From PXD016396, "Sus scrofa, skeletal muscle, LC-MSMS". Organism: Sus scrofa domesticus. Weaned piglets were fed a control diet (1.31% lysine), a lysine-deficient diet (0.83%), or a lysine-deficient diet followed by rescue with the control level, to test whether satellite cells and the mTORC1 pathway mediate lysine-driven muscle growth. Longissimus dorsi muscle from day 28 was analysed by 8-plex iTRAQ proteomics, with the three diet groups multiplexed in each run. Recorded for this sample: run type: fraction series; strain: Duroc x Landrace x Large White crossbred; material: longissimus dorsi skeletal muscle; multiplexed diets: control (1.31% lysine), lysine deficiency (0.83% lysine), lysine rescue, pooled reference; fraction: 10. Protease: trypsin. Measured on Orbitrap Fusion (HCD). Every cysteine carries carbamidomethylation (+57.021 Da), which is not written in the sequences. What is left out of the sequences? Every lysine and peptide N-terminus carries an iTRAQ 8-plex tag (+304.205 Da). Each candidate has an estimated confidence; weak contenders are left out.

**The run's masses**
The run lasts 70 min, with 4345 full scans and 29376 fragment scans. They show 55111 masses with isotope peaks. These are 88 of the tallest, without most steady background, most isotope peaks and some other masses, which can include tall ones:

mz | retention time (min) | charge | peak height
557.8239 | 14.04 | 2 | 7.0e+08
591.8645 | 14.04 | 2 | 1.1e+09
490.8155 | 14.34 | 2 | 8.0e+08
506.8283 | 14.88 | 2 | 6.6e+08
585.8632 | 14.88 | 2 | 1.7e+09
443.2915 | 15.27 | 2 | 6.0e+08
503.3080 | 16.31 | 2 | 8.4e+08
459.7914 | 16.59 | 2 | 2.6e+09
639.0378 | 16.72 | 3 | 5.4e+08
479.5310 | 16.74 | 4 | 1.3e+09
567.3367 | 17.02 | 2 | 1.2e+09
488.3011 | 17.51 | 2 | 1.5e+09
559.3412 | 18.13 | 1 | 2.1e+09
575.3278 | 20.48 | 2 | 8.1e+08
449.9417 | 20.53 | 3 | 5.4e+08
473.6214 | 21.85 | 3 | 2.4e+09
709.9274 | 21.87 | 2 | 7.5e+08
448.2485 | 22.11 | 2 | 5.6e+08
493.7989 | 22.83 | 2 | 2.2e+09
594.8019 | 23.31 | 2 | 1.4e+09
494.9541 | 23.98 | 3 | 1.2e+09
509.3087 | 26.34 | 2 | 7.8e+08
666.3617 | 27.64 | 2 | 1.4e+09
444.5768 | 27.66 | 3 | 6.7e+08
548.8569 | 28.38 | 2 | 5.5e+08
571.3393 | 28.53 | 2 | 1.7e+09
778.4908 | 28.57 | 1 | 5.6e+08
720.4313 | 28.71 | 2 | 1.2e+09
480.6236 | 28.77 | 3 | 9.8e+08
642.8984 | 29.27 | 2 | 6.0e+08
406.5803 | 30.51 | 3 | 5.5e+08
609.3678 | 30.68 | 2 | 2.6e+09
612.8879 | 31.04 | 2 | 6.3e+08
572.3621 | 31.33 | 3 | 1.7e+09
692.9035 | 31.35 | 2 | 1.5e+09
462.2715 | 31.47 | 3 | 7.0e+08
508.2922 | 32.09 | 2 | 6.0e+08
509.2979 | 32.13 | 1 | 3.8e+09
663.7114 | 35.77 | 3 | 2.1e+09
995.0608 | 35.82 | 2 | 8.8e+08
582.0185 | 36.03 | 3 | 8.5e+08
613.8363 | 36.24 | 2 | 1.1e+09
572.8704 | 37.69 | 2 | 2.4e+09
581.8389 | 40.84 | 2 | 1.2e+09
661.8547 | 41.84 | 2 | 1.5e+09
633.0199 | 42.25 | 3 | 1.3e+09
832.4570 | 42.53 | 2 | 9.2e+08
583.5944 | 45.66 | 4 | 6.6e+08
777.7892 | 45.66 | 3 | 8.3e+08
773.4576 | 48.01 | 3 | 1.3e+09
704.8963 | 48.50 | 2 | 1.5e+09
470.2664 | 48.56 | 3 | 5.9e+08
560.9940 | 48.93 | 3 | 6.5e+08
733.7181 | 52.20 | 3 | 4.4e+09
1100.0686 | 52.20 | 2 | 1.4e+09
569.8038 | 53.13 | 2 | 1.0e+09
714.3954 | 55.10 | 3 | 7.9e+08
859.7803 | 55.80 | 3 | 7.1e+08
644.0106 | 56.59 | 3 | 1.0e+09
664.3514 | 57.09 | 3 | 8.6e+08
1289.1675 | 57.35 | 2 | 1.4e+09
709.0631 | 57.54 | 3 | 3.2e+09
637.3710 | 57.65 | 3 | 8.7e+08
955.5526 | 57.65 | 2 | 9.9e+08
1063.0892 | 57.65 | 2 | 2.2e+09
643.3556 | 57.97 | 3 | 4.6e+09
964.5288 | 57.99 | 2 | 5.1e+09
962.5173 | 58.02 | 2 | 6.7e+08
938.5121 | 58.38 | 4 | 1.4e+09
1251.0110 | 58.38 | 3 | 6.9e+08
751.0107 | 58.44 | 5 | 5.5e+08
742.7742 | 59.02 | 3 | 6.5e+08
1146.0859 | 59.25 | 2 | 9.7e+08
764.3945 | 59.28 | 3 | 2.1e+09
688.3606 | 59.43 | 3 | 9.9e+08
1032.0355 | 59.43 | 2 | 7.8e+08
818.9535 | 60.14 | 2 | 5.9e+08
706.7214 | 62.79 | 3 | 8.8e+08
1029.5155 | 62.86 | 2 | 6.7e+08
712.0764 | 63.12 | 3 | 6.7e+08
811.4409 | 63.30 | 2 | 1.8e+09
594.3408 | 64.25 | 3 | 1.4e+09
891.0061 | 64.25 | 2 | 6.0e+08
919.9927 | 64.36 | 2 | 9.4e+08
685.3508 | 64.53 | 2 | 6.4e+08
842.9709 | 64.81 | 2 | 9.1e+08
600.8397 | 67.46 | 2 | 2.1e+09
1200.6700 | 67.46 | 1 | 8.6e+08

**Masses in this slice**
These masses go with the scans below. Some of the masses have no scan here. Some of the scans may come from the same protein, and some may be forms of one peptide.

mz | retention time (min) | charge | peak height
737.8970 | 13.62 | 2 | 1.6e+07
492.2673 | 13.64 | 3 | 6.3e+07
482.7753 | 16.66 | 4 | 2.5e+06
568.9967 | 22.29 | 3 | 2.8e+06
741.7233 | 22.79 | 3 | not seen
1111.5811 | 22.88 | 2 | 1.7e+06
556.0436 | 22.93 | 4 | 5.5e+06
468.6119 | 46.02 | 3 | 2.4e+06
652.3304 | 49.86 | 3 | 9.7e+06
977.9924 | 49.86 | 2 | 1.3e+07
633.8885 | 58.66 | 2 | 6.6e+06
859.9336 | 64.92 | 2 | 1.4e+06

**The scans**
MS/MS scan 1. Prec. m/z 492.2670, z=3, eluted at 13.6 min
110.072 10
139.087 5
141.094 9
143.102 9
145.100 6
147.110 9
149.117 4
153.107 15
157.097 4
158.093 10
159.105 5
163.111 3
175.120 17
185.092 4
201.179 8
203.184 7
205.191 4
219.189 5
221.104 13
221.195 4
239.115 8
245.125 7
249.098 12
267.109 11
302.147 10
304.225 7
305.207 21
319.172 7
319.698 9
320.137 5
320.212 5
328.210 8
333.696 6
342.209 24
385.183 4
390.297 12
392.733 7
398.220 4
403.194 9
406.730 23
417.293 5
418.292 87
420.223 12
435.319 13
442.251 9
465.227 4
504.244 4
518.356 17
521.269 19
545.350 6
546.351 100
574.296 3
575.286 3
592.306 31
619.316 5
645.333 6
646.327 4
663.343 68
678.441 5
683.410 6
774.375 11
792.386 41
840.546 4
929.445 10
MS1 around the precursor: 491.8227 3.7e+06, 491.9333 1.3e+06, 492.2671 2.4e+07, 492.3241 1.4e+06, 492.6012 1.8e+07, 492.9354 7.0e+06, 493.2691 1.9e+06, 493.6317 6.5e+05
Fragment annotation:
175.120,y(1)
319.172,y(3)
420.223,y(4)
521.269,y(5)
592.306,y(6)
663.343,y(7)
792.386,y(8)
929.445,y(9)
465.227,y(9) 2+
418.292,b(1)
546.351,b(2)
683.410,b(3)
342.209,b(3) 2+
406.730,b(4) 2+
442.251,b(5) 2+
158.093,y(1)-NH3
245.125,y(2)-NH3
302.147,y(3)-NH3
403.194,y(4)-NH3
504.244,y(5)-NH3
574.296,y(6)-H2O
575.286,y(6)-NH3
645.333,y(7)-H2O
646.327,y(7)-NH3
774.375,y(8)-H2O
333.696,b(3)-NH3 2+
398.220,b(4)-NH3 2+
390.297,a(1)
518.356,a(2)
239.115,int HE-CO
249.098,int HE-H2O
267.109,int HE
110.072,imm H
Proposed sequence: LQHEAATTGSR - 0.99

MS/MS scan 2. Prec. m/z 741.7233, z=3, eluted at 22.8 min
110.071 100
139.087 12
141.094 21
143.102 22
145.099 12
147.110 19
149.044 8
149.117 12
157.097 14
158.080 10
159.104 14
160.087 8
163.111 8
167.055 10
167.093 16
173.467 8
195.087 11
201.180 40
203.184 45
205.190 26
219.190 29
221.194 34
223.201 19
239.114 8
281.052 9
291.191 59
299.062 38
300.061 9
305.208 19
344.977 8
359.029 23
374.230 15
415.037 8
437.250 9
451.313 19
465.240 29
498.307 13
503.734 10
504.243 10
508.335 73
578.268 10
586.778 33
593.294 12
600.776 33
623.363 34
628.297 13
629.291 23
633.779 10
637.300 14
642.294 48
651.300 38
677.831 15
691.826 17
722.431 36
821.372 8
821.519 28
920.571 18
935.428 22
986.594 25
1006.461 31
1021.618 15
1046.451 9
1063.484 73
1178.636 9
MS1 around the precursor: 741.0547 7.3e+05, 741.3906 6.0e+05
Fragment annotation:
451.313,y(1)
508.335,y(2)
623.363,y(3)
722.431,y(4)
920.571,y(6)
1021.618,y(7)
465.240,b(1)
593.294,b(2)
821.372,b(5)
935.428,b(6)
1006.461,b(7)
1063.484,b(8)
600.776,b(9) 2+
651.300,b(10) 2+
1046.451,b(8)-NH3
642.294,b(10)-H2O 2+
691.826,b(11)-H2O 2+
437.250,a(1)
167.093,int GH-CO
195.087,int GH
239.114,int HT
110.071,imm H
Proposed sequence: CQGGNNAGHTVVVDGK as its M+2 isotope - 0.99

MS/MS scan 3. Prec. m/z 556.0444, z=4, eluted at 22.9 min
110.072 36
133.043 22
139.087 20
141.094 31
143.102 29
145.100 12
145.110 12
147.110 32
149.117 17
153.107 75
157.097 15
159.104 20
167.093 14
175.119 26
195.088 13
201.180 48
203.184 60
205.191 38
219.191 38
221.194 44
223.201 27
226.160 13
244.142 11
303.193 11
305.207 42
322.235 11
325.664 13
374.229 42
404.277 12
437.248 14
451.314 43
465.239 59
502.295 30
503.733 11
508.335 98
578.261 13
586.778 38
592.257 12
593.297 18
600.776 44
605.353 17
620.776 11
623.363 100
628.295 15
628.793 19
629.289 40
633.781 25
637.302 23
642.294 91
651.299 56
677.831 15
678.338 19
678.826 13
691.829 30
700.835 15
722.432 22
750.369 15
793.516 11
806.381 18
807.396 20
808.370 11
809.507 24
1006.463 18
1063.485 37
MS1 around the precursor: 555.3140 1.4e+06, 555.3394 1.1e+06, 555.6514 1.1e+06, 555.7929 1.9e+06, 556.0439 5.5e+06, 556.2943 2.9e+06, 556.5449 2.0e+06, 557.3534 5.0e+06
Fragment annotation:
451.314,y(1)
226.160,y(1) 2+
508.335,y(2)
623.363,y(3)
722.432,y(4)
465.239,b(1)
593.297,b(2)
1006.463,b(7)
1063.485,b(8)
600.776,b(9) 2+
651.299,b(10) 2+
700.835,b(11) 2+
750.369,b(12) 2+
605.353,y(3)-H2O
592.257,b(9)-NH3 2+
642.294,b(10)-H2O 2+
691.829,b(11)-H2O 2+
437.248,a(1)
167.093,int GH-CO
195.088,int GH
110.072,imm H
133.043,imm C(cam)
Proposed sequence: CQGGNNAGHTVVVDGK - 0.99

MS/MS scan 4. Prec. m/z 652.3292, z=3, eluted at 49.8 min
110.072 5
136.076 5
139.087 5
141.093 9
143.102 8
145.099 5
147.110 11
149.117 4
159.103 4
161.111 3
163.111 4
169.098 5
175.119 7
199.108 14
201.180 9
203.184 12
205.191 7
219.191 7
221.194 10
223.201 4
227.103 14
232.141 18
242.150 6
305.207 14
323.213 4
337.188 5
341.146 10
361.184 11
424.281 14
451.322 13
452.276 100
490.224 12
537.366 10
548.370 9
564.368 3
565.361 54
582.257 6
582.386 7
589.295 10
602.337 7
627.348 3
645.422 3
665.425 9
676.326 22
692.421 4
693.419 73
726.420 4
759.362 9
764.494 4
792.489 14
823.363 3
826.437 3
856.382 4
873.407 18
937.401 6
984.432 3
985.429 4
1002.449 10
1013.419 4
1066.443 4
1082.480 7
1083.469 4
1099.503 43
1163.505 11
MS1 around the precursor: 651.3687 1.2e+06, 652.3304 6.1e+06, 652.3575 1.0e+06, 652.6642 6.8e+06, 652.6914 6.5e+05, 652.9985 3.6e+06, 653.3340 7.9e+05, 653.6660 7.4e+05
Fragment annotation:
175.119,y(1)
232.141,y(2)
361.184,y(3)
490.224,y(4)
589.295,y(5)
676.326,y(6)
823.363,y(7)
937.401,y(8)
1066.443,y(9)
1163.505,y(10)
582.257,y(10) 2+
452.276,b(1)
565.361,b(2)
693.419,b(3)
792.489,b(4)
759.362,y(7)-CH4SO
873.407,y(8)-CH4SO
1002.449,y(9)-CH4SO
1099.503,y(10)-CH4SO
424.281,a(1)
537.366,a(2)
665.425,a(3)
764.494,a(4)
199.108,int PE-CO
227.103,int PE
242.150,int IQ
341.146,int PEN
Proposed sequence: FIQVPENM(ox)SVEEGR - 0.99

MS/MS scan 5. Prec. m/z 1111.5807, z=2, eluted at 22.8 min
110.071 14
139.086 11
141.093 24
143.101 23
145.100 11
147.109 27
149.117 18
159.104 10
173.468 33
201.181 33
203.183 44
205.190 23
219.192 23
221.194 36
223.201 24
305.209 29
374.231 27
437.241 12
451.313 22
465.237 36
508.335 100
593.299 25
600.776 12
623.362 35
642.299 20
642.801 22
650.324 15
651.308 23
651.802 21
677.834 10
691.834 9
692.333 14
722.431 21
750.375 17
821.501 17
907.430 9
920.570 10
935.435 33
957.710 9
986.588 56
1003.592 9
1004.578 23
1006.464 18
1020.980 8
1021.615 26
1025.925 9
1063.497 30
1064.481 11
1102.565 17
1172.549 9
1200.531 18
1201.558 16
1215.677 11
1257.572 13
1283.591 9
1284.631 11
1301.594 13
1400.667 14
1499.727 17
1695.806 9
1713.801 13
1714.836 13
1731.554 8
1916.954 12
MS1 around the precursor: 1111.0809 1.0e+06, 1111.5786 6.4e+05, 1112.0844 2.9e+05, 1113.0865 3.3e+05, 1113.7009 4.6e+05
Fragment annotation:
451.313,y(1)
508.335,y(2)
623.362,y(3)
722.431,y(4)
821.501,y(5)
920.570,y(6)
1021.615,y(7)
1215.677,y(9)
465.237,b(1)
593.299,b(2)
650.324,b(3)
935.435,b(6)
1006.464,b(7)
1063.497,b(8)
1200.531,b(9)
600.776,b(9) 2+
1301.594,b(10)
651.308,b(10) 2+
1400.667,b(11)
1499.727,b(12)
750.375,b(12) 2+
1713.801,b(14)
1003.592,y(7)-H2O
1004.578,y(7)-NH3
1283.591,b(10)-H2O
642.299,b(10)-H2O 2+
642.801,b(10)-NH3 2+
691.834,b(11)-H2O 2+
692.333,b(11)-NH3 2+
1695.806,b(14)-H2O
437.241,a(1)
907.430,a(6)
1172.549,a(9)
1102.565,precursor-NH3 2+
110.071,imm H
305.209,whole tag
Proposed sequence: CQGGNNAGHTVVVDGK as its M+1 isotope - 0.99

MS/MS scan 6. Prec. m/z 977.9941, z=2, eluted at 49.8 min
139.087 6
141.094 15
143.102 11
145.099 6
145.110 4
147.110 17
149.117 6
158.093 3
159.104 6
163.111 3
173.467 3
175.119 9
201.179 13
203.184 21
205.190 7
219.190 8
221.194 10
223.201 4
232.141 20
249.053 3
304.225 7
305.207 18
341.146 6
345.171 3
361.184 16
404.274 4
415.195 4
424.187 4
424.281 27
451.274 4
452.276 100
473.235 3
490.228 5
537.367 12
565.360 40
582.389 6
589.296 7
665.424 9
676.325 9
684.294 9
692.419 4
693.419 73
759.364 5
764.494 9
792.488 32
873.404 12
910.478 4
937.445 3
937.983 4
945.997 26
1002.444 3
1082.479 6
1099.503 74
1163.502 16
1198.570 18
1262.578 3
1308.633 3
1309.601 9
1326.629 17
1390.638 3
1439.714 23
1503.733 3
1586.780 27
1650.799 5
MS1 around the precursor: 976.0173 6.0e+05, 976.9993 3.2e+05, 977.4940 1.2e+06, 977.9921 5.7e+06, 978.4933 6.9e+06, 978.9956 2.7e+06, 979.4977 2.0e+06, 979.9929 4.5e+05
The same neutral mass as scan 4, at another charge and at about the same time. Shared peaks include that scan's b(4), y(1), y(2), y(3), y(4), y(5), y(6) and y(10).
Fragment annotation:
175.119,y(1)
232.141,y(2)
361.184,y(3)
490.228,y(4)
589.296,y(5)
676.325,y(6)
1163.502,y(10)
1262.578,y(11)
1390.638,y(12)
1503.733,y(13)
452.276,b(1)
565.360,b(2)
693.419,b(3)
792.488,b(4)
158.093,y(1)-NH3
759.364,y(7)-CH4SO
873.404,y(8)-CH4SO
1002.444,y(9)-CH4SO
1099.503,y(10)-CH4SO
1198.570,y(11)-CH4SO
1326.629,y(12)-CH4SO
1439.714,y(13)-CH4SO
424.281,a(1)
537.367,a(2)
665.424,a(3)
764.494,a(4)
945.997,precursor-CH4SO 2+
341.146,int PEN
Proposed sequence: FIQVPENM(ox)SVEEGR - 0.99

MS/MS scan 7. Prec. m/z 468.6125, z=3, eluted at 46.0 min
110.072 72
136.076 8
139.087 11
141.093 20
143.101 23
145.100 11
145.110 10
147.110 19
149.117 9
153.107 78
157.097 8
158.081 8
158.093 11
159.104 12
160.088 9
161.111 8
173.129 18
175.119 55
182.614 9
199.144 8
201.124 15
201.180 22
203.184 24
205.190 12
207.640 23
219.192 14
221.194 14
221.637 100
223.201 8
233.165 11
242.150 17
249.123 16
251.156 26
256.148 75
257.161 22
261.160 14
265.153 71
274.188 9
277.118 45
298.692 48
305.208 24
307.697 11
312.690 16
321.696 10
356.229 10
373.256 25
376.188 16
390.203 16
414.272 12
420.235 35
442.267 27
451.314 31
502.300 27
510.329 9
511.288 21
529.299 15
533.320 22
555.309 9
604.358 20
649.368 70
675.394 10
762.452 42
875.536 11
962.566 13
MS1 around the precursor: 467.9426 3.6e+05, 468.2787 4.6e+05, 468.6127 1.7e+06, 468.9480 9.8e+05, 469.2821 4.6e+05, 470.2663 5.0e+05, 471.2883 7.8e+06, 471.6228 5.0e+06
Fragment annotation:
175.119,y(1)
274.188,y(2)
373.256,y(3)
502.300,y(4)
649.368,y(5)
762.452,y(6)
875.536,y(7)
962.566,y(8)
442.267,b(1)
221.637,b(1) 2+
529.299,b(2)
265.153,b(2) 2+
321.696,b(3) 2+
158.093,y(1)-NH3
257.161,y(2)-NH3
356.229,y(3)-NH3
511.288,b(2)-H2O
256.148,b(2)-H2O 2+
312.690,b(3)-H2O 2+
414.272,a(1)
173.129,int SL-CO
199.144,int VV
201.124,int SL
233.165,int IF-CO
249.123,int FE-CO
261.160,int IF
277.118,int FE
376.188,int FEV
390.203,int IFE
110.072,imm H
Proposed sequence: HSLIFEVVR - 0.99

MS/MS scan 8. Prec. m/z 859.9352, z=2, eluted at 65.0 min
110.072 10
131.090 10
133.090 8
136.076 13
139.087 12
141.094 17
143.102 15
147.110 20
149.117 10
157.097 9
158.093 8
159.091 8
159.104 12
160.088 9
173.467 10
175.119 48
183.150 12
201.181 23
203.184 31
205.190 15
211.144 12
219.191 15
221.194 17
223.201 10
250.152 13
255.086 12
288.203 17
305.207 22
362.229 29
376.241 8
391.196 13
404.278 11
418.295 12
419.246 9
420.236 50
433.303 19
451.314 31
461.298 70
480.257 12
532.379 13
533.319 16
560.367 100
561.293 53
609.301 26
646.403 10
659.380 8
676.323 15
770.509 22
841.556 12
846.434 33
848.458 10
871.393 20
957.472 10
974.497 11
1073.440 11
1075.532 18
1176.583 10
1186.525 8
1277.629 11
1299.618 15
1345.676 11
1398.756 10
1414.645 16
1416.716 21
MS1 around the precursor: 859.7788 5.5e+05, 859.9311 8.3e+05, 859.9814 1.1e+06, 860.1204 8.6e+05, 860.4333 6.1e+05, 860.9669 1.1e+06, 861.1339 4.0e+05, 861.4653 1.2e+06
Fragment annotation:
175.119,y(1)
480.257,y(4)
609.301,y(5)
871.393,y(7)
1073.440,y(9)
1186.525,y(10)
1299.618,y(11)
420.236,b(1)
533.319,b(2)
646.403,b(3)
848.458,b(5)
158.093,y(1)-NH3
Proposed sequence: DLLSDFDEFSAR - 0.90

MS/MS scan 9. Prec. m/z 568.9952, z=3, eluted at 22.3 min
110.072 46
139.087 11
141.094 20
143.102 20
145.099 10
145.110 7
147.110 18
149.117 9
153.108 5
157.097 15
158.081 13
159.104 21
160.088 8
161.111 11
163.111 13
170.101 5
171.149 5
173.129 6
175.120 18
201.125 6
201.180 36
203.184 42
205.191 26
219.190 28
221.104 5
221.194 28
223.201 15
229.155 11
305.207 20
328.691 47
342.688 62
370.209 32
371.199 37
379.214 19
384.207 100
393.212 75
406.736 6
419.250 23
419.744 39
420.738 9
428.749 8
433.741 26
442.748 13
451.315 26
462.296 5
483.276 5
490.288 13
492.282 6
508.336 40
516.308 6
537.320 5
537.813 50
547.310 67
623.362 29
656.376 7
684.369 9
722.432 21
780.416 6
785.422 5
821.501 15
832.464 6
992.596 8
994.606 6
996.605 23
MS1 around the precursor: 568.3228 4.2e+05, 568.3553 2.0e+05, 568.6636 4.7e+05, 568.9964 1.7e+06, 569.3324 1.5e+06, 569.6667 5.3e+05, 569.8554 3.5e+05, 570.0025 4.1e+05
Relative to scan 3, this peptide measures about 516.18 Da lighter. Recurring here: scan 3's y(1), y(2), y(3) and y(4). Shifted by that mass, divided by the ion's charge: that scan's b(7) to 490.288 (b(2) here), b(8) to 547.310 (b(3) here), b(9) 2+ to 342.688 (b(4) 2+ here), b(10) 2+ to 393.212 (b(5) 2+ here), b(11) 2+ to 442.748 (b(6) 2+ here).
Fragment annotation:
451.315,y(1)
508.336,y(2)
623.362,y(3)
722.432,y(4)
821.501,y(5)
419.250,b(1)
490.288,b(2)
547.310,b(3)
684.369,b(4)
342.688,b(4) 2+
785.422,b(5)
393.212,b(5) 2+
442.748,b(6) 2+
492.282,b(7) 2+
384.207,b(5)-H2O 2+
433.741,b(6)-H2O 2+
483.276,b(7)-H2O 2+
462.296,a(2)
656.376,a(4)
110.072,imm H
Proposed sequence: NAGHTVVVDGK - 0.99

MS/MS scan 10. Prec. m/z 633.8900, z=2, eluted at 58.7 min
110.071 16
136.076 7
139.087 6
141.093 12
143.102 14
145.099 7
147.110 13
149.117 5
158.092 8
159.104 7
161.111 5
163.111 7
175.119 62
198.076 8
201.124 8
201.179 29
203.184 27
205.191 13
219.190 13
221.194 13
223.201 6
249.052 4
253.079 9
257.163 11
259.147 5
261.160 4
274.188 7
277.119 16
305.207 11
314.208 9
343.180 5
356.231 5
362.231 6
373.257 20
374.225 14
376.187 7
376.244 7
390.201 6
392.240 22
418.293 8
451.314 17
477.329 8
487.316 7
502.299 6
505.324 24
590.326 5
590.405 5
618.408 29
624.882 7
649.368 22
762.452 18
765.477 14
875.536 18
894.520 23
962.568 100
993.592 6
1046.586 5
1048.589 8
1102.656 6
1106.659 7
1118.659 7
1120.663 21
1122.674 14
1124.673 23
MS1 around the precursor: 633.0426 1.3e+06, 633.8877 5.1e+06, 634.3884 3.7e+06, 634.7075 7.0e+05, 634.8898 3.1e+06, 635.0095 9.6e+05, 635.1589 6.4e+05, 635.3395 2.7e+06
Against scan 7, this peptide measures about 137.05 Da lighter. The peaks in common include that scan's y(1), y(2), y(3), y(4), y(5), y(6) and y(7). Shifted by that mass: scan 7's b(2) to 392.240 (b(1) here).
Fragment annotation:
175.119,y(1)
274.188,y(2)
373.257,y(3)
502.299,y(4)
649.368,y(5)
762.452,y(6)
875.536,y(7)
392.240,b(1)
505.324,b(2)
618.408,b(3)
765.477,b(4)
894.520,b(5)
993.592,b(6)
158.092,y(1)-NH3
257.163,y(2)-NH3
356.231,y(3)-NH3
487.316,b(2)-H2O
477.329,a(2)
624.882,precursor-H2O 2+
376.187,int FEV
390.201,int IFE
Proposed sequence: SLIFEVVR - 0.99

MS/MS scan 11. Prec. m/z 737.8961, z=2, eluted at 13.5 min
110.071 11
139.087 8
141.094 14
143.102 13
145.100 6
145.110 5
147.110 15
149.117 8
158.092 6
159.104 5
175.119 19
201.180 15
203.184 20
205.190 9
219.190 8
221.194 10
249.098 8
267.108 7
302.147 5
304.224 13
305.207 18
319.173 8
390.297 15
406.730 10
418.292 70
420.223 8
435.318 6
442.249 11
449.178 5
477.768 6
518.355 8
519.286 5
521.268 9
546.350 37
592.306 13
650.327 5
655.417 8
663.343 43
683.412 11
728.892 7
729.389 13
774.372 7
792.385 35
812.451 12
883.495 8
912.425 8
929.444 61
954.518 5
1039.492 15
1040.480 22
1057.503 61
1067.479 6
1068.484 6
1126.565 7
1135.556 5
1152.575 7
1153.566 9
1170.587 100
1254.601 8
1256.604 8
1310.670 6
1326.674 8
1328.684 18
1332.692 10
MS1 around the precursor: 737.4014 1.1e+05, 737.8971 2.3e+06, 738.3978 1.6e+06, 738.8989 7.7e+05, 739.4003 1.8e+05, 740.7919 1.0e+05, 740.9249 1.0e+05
The same neutral mass as scan 1, in a different charge state and at about the same time. Shared peaks include that scan's y(1), y(3), y(4), y(5), y(6), y(7), y(8) and y(9).
Fragment annotation:
175.119,y(1)
319.173,y(3)
420.223,y(4)
521.268,y(5)
592.306,y(6)
663.343,y(7)
792.385,y(8)
929.444,y(9)
1057.503,y(10)
546.350,b(2)
683.412,b(3)
812.451,b(4)
883.495,b(5)
442.249,b(5) 2+
477.768,b(6) 2+
158.092,y(1)-NH3
302.147,y(3)-NH3
774.372,y(8)-H2O
912.425,y(9)-NH3
1039.492,y(10)-H2O
1040.480,y(10)-NH3
519.286,b(7)-H2O 2+
518.355,a(2)
655.417,a(3)
728.892,precursor-H2O 2+
729.389,precursor-NH3 2+
249.098,int HE-H2O
267.108,int HE
110.071,imm H
Proposed sequence: LQHEAATTGSR - 0.99

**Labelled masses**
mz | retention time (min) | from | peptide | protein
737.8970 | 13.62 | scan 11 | LQHEAATTGSR | ADSS1
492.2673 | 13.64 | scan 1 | LQHEAATTGSR | ADSS1
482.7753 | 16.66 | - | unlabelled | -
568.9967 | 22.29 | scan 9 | NAGHTVVVDGK | ADSS1
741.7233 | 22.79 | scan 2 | CQGGNNAGHTVVVDGK as its M+2 isotope | ADSS1
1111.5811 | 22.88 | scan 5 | CQGGNNAGHTVVVDGK as its M+1 isotope | ADSS1
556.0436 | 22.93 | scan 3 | CQGGNNAGHTVVVDGK | ADSS1
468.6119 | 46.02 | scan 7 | HSLIFEVVR | Myotilin (A0A8D1UUJ1)
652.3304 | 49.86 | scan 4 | FIQVPENM(ox)SVEEGR | Myotilin (A0A8D1UUJ1)
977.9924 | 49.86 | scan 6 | FIQVPENM(ox)SVEEGR | Myotilin (A0A8D1UUJ1)
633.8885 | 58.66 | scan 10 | SLIFEVVR | Myotilin (A0A8D1UUJ1)
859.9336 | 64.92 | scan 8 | DLLSDFDEFSAR | ADSS1

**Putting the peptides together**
- Scans 1, 2, 3, 5, 8, 9 and 11: 4 peptides of Adenylosuccinate synthetase isozyme 1 (ADSS1, A4Z6H0). These scans cover residues 22-32, 63-78 and 184-195 of its 457 residues.
- Scans 4, 6, 7 and 10: 3 peptides of Myotilin (A0A8D1UUJ1). These scans cover residues 390-403 and 444-452 of its 636 residues.